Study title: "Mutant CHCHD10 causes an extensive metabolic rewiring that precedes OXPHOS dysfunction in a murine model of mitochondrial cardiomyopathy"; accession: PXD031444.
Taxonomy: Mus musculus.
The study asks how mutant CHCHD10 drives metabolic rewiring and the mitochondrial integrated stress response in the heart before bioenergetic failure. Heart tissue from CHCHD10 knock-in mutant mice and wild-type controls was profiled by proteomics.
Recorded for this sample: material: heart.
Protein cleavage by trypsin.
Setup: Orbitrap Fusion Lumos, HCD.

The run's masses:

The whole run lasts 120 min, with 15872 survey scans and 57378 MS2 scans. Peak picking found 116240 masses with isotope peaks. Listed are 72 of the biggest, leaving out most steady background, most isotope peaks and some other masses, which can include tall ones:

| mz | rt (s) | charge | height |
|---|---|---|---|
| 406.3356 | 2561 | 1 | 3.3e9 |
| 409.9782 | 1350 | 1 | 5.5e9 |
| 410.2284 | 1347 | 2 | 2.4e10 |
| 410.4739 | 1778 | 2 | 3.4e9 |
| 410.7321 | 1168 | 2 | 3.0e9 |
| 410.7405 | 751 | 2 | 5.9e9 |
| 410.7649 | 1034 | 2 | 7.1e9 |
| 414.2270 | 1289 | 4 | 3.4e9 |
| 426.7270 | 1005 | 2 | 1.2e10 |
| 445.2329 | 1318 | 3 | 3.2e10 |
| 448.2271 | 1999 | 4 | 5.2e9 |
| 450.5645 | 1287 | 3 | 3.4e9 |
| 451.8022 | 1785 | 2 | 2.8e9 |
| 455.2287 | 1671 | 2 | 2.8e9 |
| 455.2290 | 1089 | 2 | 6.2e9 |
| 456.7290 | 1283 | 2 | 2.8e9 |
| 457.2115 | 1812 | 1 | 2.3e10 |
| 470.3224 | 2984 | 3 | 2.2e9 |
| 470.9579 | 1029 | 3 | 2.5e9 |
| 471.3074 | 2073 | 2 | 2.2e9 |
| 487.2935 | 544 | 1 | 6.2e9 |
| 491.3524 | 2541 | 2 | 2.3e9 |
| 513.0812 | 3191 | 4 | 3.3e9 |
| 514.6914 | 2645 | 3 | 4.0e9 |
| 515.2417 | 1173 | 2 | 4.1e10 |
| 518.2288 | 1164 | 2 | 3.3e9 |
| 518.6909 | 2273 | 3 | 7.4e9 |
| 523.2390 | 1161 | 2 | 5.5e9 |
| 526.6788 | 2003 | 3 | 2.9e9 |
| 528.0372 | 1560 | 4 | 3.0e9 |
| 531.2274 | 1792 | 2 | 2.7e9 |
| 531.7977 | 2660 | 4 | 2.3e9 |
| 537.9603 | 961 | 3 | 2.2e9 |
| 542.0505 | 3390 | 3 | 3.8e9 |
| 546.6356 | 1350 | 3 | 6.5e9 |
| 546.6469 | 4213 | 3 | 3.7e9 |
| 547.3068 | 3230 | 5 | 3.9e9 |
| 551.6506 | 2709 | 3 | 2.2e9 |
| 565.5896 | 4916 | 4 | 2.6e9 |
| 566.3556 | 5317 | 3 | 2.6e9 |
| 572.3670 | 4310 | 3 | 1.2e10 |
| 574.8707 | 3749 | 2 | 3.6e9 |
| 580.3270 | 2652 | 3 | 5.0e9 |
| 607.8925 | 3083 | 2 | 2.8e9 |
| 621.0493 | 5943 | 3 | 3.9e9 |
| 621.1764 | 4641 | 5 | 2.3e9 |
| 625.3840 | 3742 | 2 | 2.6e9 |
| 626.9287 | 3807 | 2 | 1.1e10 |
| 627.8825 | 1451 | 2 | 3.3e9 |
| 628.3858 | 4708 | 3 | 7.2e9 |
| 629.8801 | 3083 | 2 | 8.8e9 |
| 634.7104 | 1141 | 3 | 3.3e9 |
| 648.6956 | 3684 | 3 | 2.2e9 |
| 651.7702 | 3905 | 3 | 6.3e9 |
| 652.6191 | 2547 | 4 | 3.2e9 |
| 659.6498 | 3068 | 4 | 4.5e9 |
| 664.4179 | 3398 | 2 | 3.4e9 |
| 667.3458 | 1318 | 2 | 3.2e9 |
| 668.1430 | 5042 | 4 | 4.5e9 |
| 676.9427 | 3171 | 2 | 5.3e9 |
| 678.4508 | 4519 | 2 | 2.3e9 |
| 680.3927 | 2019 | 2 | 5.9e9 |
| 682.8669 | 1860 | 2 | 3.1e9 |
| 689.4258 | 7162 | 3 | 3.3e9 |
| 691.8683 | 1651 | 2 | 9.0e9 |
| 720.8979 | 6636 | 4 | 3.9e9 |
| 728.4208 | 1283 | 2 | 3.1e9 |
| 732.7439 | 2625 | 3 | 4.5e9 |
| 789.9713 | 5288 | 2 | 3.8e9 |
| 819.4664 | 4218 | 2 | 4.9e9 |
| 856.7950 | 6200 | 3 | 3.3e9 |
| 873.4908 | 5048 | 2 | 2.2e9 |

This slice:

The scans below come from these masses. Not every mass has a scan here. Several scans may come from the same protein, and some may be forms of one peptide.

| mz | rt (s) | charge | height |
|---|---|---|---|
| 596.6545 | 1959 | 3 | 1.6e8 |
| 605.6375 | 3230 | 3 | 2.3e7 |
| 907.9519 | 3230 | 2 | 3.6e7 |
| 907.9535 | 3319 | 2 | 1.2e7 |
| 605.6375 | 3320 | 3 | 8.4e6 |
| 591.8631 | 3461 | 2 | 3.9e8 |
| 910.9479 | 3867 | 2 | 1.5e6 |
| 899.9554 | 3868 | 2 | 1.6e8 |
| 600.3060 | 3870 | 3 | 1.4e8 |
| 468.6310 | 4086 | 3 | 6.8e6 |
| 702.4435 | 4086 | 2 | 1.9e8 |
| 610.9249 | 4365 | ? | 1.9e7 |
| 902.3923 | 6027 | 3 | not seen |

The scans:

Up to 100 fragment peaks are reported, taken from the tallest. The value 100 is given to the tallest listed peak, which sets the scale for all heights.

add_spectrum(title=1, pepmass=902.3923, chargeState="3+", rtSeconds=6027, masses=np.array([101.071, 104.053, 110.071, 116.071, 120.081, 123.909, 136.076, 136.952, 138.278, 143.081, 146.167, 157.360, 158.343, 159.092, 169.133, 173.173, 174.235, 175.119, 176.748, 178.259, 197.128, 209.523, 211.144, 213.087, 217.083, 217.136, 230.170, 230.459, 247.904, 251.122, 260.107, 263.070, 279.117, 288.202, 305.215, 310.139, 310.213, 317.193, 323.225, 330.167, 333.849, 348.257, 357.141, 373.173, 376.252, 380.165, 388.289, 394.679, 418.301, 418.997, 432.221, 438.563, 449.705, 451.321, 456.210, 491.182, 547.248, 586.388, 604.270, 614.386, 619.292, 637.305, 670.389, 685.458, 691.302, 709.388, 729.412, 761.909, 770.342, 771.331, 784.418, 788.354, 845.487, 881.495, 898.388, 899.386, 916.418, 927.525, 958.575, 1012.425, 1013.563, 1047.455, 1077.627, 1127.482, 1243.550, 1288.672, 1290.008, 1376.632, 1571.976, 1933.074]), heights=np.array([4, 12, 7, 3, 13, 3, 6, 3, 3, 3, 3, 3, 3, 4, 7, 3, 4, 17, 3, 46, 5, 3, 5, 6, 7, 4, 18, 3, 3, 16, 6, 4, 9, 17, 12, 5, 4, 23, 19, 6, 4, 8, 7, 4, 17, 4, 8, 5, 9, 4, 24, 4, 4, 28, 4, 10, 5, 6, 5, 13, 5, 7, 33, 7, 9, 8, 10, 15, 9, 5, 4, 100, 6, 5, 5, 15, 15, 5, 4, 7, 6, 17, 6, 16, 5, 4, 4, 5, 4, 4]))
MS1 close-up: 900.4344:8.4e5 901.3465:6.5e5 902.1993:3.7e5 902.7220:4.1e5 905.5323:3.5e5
Putative IDs:
* MFTSGIDLM[+15.9949]DMASELMQPSGDDAAR (good)
* MFTSGIDLMDM[+15.9949]ASELMQPSGDDAAR (speculative)
Protein: Delta(3,5)-Delta(2,4)-dienoyl-CoA isomerase, mitochondrial (Ech1, O35459)
Matched peaks for the leading candidate: 101.07 imm. Q, 104.05 imm. M, 120.08 imm. F, 143.08 internal AA, 175.12 y_1, 217.08 internal SE, 251.12 a_2, 260.11 internal MQ, 263.07 internal M[+15.9949]D, 279.12 b_2, 317.19 y_3, 330.17 internal SEL, 357.14 internal PSGD, 373.17 internal SGID, 380.17 b_3, 394.68 y_8²⁺, 432.22 y_4, 449.71 y_9-H2O²⁺, 491.18 internal DLM[+15.9949]D, 547.25 y_5, 604.27 y_6, 619.29 b_6-H2O, 637.31 b_6, 691.30 y_7, 770.34 y_8-H2O, 771.33 y_8-NH3, 788.35 y_8, 899.39 y_9-NH3, 916.42 y_9, 1047.46 y_10, 1127.48 b_10

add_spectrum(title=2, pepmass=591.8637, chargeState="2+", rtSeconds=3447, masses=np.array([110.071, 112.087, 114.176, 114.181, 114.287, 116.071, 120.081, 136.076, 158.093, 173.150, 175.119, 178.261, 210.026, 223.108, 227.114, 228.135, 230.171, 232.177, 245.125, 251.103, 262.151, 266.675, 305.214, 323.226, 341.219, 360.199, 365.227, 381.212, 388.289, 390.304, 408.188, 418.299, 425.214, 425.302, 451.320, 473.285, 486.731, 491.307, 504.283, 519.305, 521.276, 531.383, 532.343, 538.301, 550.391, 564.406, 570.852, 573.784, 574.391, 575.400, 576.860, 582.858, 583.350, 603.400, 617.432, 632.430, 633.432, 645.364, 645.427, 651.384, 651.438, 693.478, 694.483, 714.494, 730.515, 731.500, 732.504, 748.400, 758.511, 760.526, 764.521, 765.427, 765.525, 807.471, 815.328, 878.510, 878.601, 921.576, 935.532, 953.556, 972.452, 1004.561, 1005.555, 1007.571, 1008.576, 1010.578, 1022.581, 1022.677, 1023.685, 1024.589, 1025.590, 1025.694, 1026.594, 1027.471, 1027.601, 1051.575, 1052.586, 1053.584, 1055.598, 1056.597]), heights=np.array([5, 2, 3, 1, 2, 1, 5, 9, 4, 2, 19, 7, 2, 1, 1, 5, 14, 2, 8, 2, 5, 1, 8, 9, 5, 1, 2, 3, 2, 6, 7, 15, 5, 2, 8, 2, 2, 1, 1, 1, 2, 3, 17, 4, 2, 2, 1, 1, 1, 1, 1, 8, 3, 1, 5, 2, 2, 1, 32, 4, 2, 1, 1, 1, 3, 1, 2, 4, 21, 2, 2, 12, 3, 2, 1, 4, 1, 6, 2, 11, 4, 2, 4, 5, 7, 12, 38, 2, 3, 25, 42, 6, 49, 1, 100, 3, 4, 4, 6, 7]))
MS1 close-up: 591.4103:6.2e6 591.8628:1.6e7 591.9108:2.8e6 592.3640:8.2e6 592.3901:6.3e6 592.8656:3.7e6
Putative IDs:
* [+304.2071]-INLIYSR (firm)
Protein: Delta(3,5)-Delta(2,4)-dienoyl-CoA isomerase, mitochondrial (Ech1, O35459)
Matched peaks: 112.09 imm. R-NH3, 136.08 imm. Y, 158.09 y_1-NH3, 175.12 y_1, 245.13 y_2-NH3, 262.15 y_2, 305.21 intact tag, 341.22 internal NLI, 390.30 a_1, 408.19 y_3-NH3, 418.30 b_1, 425.21 y_3, 504.28 internal NLIY, 521.28 y_4-NH3, 532.34 b_2, 538.30 y_4, 582.86 prec-H2O²⁺, 583.35 prec-NH3²⁺, 617.43 a_3, 645.43 b_3, 651.38 y_5, 730.52 a_4, 748.40 y_6-NH3, 758.51 b_4, 765.43 y_6, 921.58 b_5

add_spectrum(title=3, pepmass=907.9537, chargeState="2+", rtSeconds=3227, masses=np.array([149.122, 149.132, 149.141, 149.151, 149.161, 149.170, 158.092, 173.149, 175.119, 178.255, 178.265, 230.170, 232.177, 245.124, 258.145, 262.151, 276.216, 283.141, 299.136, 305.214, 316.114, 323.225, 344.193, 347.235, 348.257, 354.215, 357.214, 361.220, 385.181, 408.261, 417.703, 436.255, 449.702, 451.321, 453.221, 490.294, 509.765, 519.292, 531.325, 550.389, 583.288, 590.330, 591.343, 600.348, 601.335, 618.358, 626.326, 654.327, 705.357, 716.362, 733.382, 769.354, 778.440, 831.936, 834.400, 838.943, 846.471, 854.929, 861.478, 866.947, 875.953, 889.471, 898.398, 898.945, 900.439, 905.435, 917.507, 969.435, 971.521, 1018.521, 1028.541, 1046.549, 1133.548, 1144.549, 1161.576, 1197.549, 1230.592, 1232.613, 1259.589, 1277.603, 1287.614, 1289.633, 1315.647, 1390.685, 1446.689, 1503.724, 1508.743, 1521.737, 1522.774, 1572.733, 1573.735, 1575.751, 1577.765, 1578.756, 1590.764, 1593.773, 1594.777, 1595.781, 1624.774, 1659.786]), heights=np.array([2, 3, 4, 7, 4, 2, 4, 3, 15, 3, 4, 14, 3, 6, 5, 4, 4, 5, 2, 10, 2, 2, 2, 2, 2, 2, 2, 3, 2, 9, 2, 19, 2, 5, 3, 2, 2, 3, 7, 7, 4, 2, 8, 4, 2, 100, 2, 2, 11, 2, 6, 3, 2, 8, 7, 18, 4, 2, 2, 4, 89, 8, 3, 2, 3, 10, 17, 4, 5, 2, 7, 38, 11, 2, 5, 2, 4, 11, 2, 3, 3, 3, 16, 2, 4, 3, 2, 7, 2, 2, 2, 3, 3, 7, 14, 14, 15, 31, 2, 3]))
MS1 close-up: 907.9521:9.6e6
Putative IDs:
* [+304.2071]-MM[+15.9949]ADEALDSGLVSR (firm)
Protein: Delta(3,5)-Delta(2,4)-dienoyl-CoA isomerase, mitochondrial (Ech1, O35459)
Matched peaks: 158.09 y_1-NH3, 175.12 y_1, 245.12 y_2-NH3, 258.15 internal SGL, 262.15 y_2, 305.21 intact tag, 316.11 internal ADE, 344.19 y_3-NH3, 357.21 internal SGLV, 361.22 y_3, 408.26 a_1, 436.26 b_1, 519.29 b_2-CH4SO, 531.33 y_5, 583.29 b_2, 590.33 b_3-CH4SO, 600.35 y_6-H2O, 601.34 y_6-NH3, 618.36 y_6, 654.33 b_3, 705.36 b_4-CH4SO, 716.36 y_7-NH3, 733.38 y_7, 769.35 b_4, 834.40 b_5-CH4SO, 846.47 y_8, 875.95 prec-CH4SO²⁺, 898.40 b_5, 898.95 prec-H2O²⁺, 905.44 b_6-CH4SO, 917.51 y_9, 969.44 b_6, 1018.52 b_7-CH4SO, 1028.54 y_10-H2O, 1046.55 y_10, 1133.55 b_8-CH4SO, 1144.55 y_11-NH3, 1161.58 y_11, 1197.55 b_8, 1232.61 y_12, 1277.60 b_10-CH4SO, 1315.65 y_13-CH4SO, 1390.69 b_11-CH4SO

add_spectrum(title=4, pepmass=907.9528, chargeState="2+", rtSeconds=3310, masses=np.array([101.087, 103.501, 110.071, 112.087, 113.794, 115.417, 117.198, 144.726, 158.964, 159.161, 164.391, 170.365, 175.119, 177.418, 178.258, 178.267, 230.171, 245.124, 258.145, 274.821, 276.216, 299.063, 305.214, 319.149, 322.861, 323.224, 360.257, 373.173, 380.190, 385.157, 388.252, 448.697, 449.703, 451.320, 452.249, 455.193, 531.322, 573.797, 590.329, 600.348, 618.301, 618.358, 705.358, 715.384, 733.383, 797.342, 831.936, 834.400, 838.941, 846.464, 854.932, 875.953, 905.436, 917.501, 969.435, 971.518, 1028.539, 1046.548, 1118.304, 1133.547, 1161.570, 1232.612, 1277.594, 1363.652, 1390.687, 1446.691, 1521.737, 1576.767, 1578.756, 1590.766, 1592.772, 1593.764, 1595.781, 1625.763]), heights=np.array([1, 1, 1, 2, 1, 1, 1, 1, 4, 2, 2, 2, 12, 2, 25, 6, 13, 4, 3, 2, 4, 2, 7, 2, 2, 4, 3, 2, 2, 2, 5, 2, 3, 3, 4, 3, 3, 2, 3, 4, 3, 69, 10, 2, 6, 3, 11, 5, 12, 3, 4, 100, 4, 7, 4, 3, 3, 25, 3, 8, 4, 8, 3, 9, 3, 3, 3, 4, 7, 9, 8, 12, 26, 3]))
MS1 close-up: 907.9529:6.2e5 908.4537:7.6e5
Same precursor as scan 3. A modification may sit on another residue here, which would move the fragments between the two sites. Recurring here: scan 3's y_5, y_6, y_7, y_8, y_9, y_10, y_11 and y_12.
Putative IDs:
* [+304.2071]-M[+15.9949]MADEALDSGLVSR (firm)
Protein: Delta(3,5)-Delta(2,4)-dienoyl-CoA isomerase, mitochondrial (Ech1, O35459)
Matched peaks: 112.09 imm. R-NH3, 175.12 y_1, 245.12 y_2-NH3, 258.15 internal SGL, 305.21 intact tag, 373.17 internal LDSG, 452.25 b_1, 531.32 y_5, 590.33 b_3-CH4SO, 600.35 y_6-H2O, 618.36 y_6, 705.36 b_4-CH4SO, 715.38 y_7-H2O, 733.38 y_7, 834.40 b_5-CH4SO, 846.46 y_8, 875.95 prec-CH4SO²⁺, 905.44 b_6-CH4SO, 917.50 y_9, 969.44 b_6, 1028.54 y_10-H2O, 1046.55 y_10, 1133.55 b_8-CH4SO, 1161.57 y_11, 1232.61 y_12, 1277.59 b_10-CH4SO, 1363.65 y_13, 1390.69 b_11-CH4SO

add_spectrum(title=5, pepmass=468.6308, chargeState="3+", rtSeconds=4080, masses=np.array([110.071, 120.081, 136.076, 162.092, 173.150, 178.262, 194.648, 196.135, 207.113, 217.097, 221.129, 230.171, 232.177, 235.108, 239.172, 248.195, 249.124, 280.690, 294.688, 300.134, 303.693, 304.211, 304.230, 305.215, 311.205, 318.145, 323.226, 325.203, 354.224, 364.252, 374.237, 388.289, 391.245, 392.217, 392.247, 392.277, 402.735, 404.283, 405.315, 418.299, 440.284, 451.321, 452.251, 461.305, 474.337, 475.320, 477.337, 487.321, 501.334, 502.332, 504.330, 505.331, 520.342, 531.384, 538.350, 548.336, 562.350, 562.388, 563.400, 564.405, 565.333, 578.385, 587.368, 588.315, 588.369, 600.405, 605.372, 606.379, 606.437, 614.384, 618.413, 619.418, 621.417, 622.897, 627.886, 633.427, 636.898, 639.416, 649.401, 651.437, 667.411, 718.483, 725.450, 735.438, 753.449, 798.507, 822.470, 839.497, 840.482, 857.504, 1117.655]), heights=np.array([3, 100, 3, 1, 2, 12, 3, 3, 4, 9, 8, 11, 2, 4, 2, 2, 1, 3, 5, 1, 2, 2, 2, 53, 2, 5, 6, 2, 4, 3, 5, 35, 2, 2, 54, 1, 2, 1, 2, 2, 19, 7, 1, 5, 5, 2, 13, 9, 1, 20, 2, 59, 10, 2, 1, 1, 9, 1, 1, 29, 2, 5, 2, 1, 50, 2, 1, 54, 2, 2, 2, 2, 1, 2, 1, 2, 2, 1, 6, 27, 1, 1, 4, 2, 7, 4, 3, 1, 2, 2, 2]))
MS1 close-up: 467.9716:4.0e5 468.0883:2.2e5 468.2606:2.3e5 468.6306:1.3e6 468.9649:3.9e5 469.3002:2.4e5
Putative IDs:
* [+304.2071]-SITFSK[+304.2071]L (firm)
Protein: Delta(3,5)-Delta(2,4)-dienoyl-CoA isomerase, mitochondrial (Ech1, O35459)
Matched peaks: 120.08 imm. F, 207.11 internal FS-CO, 217.10 internal FS-H2O, 221.13 internal TF-CO, 235.11 internal FS, 249.12 internal TF, 305.22 intact tag, 364.25 a_1, 391.25 y_4-NH3²⁺, 392.25 b_1, 477.34 a_2, 487.32 b_2-H2O, 502.33 internal SK[+304.2071]-H2O, 505.33 b_2, 520.34 internal SK[+304.2071], 564.41 y_2, 578.39 a_3, 588.37 b_3-H2O, 606.38 b_3, 627.89 b_6-H2O²⁺, 633.43 y_3-H2O, 636.90 b_6²⁺, 649.40 internal FSK[+304.2071]-H2O, 651.44 y_3, 667.41 internal FSK[+304.2071], 725.45 a_4, 735.44 b_4-H2O, 753.45 b_4, 798.51 y_4, 822.47 b_5-H2O, 840.48 b_5

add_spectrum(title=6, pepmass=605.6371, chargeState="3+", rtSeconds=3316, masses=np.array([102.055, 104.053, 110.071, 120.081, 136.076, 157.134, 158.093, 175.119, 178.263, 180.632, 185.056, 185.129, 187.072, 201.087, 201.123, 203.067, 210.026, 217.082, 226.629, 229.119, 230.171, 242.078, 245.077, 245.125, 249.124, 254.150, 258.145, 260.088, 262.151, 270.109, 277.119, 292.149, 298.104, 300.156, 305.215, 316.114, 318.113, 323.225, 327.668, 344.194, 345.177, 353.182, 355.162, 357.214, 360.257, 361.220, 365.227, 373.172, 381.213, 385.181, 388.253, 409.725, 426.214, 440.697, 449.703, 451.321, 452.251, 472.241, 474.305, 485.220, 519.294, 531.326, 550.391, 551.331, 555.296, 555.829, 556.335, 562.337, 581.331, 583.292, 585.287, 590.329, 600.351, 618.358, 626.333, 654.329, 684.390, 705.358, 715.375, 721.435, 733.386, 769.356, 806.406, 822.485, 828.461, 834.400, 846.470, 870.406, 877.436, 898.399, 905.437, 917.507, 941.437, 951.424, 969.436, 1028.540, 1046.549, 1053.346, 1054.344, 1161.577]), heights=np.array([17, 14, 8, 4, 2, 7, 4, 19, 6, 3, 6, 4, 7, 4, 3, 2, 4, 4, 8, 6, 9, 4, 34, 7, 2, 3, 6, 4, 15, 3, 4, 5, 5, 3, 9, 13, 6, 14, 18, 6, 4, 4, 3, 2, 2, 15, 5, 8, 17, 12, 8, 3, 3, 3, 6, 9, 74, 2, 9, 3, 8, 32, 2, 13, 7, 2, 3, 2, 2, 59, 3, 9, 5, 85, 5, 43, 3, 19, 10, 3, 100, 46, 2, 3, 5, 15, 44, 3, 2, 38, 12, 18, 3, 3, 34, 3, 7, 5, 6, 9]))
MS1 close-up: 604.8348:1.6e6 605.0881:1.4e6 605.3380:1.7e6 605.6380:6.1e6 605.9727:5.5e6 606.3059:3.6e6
Same neutral mass as scan 4, at another charge and at about the same time. Shared peaks include scan 4's y_1, y_5, y_6, y_7, y_8, y_9, y_10 and y_11.
Putative IDs:
* [+304.2071]-M[+15.9949]MADEALDSGLVSR (firm)
Protein: Delta(3,5)-Delta(2,4)-dienoyl-CoA isomerase, mitochondrial (Ech1, O35459)
Matched peaks: 102.06 imm. E, 104.05 imm. M, 157.13 internal AL-CO, 158.09 y_1-NH3, 175.12 y_1, 185.06 internal DS-H2O, 185.13 internal AL, 187.07 internal AD, 201.09 internal EA, 201.12 internal LD-CO, 203.07 internal DS, 217.08 internal DE-CO, 229.12 internal LD, 242.08 internal DSG-H2O, 245.08 internal DE, 245.13 y_2-NH3, 258.15 internal SGL, 260.09 internal DSG, 262.15 y_2, 298.10 internal ADE-H2O, 300.16 internal ALD, 305.22 intact tag, 316.11 internal ADE, 318.11 internal MAD, 344.19 y_3-NH3, 357.21 internal SGLV, 361.22 y_3, 373.17 internal LDSG, 452.25 b_1, 474.31 y_4, 519.29 b_2-CH4SO, 531.33 y_5, 555.30 a_2, 583.29 b_2, 590.33 b_3-CH4SO, 600.35 y_6-H2O, 618.36 y_6, 626.33 a_3, 654.33 b_3, 705.36 b_4-CH4SO, 715.38 y_7-H2O, 733.39 y_7, 769.36 b_4, 828.46 y_8-H2O, 834.40 b_5-CH4SO, 846.47 y_8, 870.41 a_5, 898.40 b_5, 905.44 b_6-CH4SO, 917.51 y_9, 941.44 a_6, 951.42 b_6-H2O, 969.44 b_6, 1028.54 y_10-H2O, 1046.55 y_10, 1161.58 y_11

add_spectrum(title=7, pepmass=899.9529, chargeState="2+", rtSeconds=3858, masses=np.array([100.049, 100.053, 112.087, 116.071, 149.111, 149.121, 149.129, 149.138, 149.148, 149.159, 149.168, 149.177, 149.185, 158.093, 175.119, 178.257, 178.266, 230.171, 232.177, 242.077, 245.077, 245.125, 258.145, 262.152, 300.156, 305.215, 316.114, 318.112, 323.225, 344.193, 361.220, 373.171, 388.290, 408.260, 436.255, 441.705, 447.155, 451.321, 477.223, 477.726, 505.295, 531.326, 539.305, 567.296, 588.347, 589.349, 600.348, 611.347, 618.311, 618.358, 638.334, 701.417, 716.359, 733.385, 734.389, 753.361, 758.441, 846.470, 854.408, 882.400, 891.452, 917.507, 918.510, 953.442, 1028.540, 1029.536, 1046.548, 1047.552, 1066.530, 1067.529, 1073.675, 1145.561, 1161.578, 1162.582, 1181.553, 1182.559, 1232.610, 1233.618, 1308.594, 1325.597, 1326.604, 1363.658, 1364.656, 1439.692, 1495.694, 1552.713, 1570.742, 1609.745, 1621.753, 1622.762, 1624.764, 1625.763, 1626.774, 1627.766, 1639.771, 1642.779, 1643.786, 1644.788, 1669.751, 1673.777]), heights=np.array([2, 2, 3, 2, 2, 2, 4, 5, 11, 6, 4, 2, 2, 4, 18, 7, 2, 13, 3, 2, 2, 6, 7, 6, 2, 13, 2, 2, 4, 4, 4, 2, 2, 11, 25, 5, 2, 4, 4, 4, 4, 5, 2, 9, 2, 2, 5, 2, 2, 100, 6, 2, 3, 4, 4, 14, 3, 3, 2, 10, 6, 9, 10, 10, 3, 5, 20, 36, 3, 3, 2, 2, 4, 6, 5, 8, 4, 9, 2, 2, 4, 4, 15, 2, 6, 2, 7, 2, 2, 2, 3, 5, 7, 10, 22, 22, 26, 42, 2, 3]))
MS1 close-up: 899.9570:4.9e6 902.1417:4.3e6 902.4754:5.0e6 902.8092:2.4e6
Compared with scan 6, this peptide measures about 16.00 Da lighter. Shared peaks include that scan's y_3, y_5, y_6, y_7, y_8, y_9, y_10 and y_11. Moved by the same mass: that scan's b_1 to 436.26, b_2 to 567.30, b_3 to 638.33, b_4 to 753.36, b_5 to 882.40.
Putative IDs:
* [+304.2071]-MMADEALDSGLVSR (firm)
Protein: Delta(3,5)-Delta(2,4)-dienoyl-CoA isomerase, mitochondrial (Ech1, O35459)
Matched peaks: 112.09 imm. R-NH3, 158.09 y_1-NH3, 175.12 y_1, 245.08 internal DE, 245.13 y_2-NH3, 258.15 internal SGL, 262.15 y_2, 300.16 internal ALD, 305.22 intact tag, 316.11 internal ADE, 318.11 internal MAD, 344.19 y_3-NH3, 361.22 y_3, 373.17 internal LDSG, 408.26 a_1, 436.26 b_1, 447.16 internal MADE, 531.33 y_5, 539.31 a_2, 567.30 b_2, 600.35 y_6-H2O, 618.36 y_6, 638.33 b_3, 716.36 y_7-NH3, 733.39 y_7, 753.36 b_4, 846.47 y_8, 854.41 a_5, 882.40 b_5, 917.51 y_9, 918.51 y_9 iso1, 953.44 b_6, 1028.54 y_10-H2O, 1046.55 y_10, 1066.53 b_7, 1067.53 b_7 iso1, 1161.58 y_11, 1162.58 y_11 iso1, 1181.55 b_8, 1232.61 y_12, 1325.60 b_10, 1363.66 y_13

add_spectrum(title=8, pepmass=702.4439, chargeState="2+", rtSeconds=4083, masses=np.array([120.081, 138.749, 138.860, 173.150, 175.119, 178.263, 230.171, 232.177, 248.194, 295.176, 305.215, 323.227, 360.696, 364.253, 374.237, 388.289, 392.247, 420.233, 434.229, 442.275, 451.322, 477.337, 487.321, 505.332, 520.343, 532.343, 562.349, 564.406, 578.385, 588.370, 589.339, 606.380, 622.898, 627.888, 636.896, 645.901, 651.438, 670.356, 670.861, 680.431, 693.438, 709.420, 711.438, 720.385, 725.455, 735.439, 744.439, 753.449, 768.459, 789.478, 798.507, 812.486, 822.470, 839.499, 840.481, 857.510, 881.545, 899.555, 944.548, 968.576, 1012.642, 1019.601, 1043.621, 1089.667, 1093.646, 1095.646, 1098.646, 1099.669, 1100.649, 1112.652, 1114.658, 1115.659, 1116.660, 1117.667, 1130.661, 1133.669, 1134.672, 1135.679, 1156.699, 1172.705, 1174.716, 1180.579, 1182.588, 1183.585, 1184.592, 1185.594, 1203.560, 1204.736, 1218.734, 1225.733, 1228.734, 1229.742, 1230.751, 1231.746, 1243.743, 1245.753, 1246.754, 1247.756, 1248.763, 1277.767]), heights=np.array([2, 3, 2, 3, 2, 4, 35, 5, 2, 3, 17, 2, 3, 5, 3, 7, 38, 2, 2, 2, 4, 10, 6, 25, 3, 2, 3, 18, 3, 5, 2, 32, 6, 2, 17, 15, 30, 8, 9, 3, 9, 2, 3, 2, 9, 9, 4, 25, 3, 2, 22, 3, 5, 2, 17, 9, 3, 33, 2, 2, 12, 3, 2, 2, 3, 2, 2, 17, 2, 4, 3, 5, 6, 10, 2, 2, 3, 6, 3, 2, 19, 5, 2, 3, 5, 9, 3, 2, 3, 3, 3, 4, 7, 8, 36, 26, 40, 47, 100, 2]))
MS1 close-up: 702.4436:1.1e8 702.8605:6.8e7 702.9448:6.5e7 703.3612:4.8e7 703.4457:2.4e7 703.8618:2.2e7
Same neutral mass as scan 5, in a different charge state and at about the same time. Recurring here: that scan's b_2, b_3, b_4, b_5, b_6²⁺, y_2, y_3 and y_4.
Putative IDs:
* [+304.2071]-SITFSK[+304.2071]L (firm)
Protein: Delta(3,5)-Delta(2,4)-dienoyl-CoA isomerase, mitochondrial (Ech1, O35459)
Matched peaks: 120.08 imm. F, 305.22 intact tag, 364.25 a_1, 392.25 b_1, 477.34 a_2, 487.32 b_2-H2O, 505.33 b_2, 564.41 y_2, 578.39 a_3, 588.37 b_3-H2O, 606.38 b_3, 627.89 b_6-H2O²⁺, 636.90 b_6²⁺, 651.44 y_3, 693.44 prec-H2O²⁺, 725.46 a_4, 735.44 b_4-H2O, 753.45 b_4, 768.46 internal TFSK[+304.2071], 798.51 y_4, 812.49 a_5, 822.47 b_5-H2O, 840.48 b_5, 881.55 y_5-H2O, 899.56 y_5, 1012.64 y_6

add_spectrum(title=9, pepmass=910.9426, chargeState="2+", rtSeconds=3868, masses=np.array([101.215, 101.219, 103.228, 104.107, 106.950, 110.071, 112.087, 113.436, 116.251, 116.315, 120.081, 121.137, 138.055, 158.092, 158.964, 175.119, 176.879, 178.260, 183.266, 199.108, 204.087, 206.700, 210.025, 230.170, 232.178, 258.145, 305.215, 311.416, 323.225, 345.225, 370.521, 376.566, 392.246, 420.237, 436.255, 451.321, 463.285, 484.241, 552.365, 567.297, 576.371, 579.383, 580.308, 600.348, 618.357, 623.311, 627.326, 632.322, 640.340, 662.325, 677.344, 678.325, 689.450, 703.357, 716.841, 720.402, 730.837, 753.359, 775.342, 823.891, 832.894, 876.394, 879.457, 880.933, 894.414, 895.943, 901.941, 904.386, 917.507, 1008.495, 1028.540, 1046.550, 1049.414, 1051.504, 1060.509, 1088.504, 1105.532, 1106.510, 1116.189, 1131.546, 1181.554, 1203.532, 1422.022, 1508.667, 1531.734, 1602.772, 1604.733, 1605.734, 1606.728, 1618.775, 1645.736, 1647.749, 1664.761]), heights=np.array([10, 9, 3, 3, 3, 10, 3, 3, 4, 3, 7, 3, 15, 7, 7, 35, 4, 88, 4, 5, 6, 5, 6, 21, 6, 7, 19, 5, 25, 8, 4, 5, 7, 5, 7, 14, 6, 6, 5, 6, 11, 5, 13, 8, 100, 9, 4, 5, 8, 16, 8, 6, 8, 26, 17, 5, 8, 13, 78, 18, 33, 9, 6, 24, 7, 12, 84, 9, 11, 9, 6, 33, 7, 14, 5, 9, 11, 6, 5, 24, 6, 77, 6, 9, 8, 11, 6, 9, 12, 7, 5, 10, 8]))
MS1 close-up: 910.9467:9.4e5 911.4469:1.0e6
Against scan 7, the neutral mass is about 21.98 Da heavier. The peaks in common include scan 7's b_1, b_2, y_1, y_6, y_9 and y_10. Moved by the same mass: scan 7's b_4 to 775.34, b_5 to 904.39, b_7 to 1088.50, b_8 to 1203.53.
Putative IDs:
* [+304.2071]-MMADEALDSGLVSR + a sodium ion in place of a proton (+21.982 Da) (site open) (good)
Protein: Delta(3,5)-Delta(2,4)-dienoyl-CoA isomerase, mitochondrial (Ech1, O35459)
Matched peaks: 112.09 imm. R-NH3, 158.09 y_1-NH3, 175.12 y_1, 258.15 internal SGL, 305.22 intact tag, 436.26 b_1, 567.30 b_2, 600.35 y_6-H2O, 618.36 y_6, 775.34 b_4, 876.39 a_5, 901.94 prec-H2O²⁺, 904.39 b_5, 917.51 y_9, 1028.54 y_10-H2O, 1046.55 y_10, 1060.51 a_7, 1088.50 b_7, 1203.53 b_8

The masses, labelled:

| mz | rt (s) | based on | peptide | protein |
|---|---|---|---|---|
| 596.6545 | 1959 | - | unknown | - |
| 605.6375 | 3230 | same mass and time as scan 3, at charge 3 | [+304.2071]-MM[+15.9949]ADEALDSGLVSR | Ech1 |
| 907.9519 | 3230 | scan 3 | [+304.2071]-MM[+15.9949]ADEALDSGLVSR | Ech1 |
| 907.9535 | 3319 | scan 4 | [+304.2071]-M[+15.9949]MADEALDSGLVSR | Ech1 |
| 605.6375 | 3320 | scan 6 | [+304.2071]-M[+15.9949]MADEALDSGLVSR | Ech1 |
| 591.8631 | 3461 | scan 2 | [+304.2071]-INLIYSR | Ech1 |
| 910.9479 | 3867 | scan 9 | [+304.2071]-MMADEALDSGLVSR with a sodium ion in place of a proton (+21.982 Da); the site is not settled | Ech1 |
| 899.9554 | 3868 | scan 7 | [+304.2071]-MMADEALDSGLVSR | Ech1 |
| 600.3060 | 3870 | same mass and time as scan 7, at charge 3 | [+304.2071]-MMADEALDSGLVSR | Ech1 |
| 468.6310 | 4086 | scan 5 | [+304.2071]-SITFSK[+304.2071]L | Ech1 |
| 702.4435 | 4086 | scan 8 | [+304.2071]-SITFSK[+304.2071]L | Ech1 |
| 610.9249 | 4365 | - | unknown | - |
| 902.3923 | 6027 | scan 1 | MFTSGIDLM[+15.9949]DMASELMQPSGDDAAR (site uncertain) | Ech1 |

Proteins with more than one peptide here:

- Scans 1, 2, 3, 4, 5, 6, 7, 8 and 9: 4 peptides of Delta(3,5)-Delta(2,4)-dienoyl-CoA isomerase, mitochondrial (Ech1, O35459). These scans cover residues 112-136, 231-244, 276-282 and 321-327 of its 327 residues.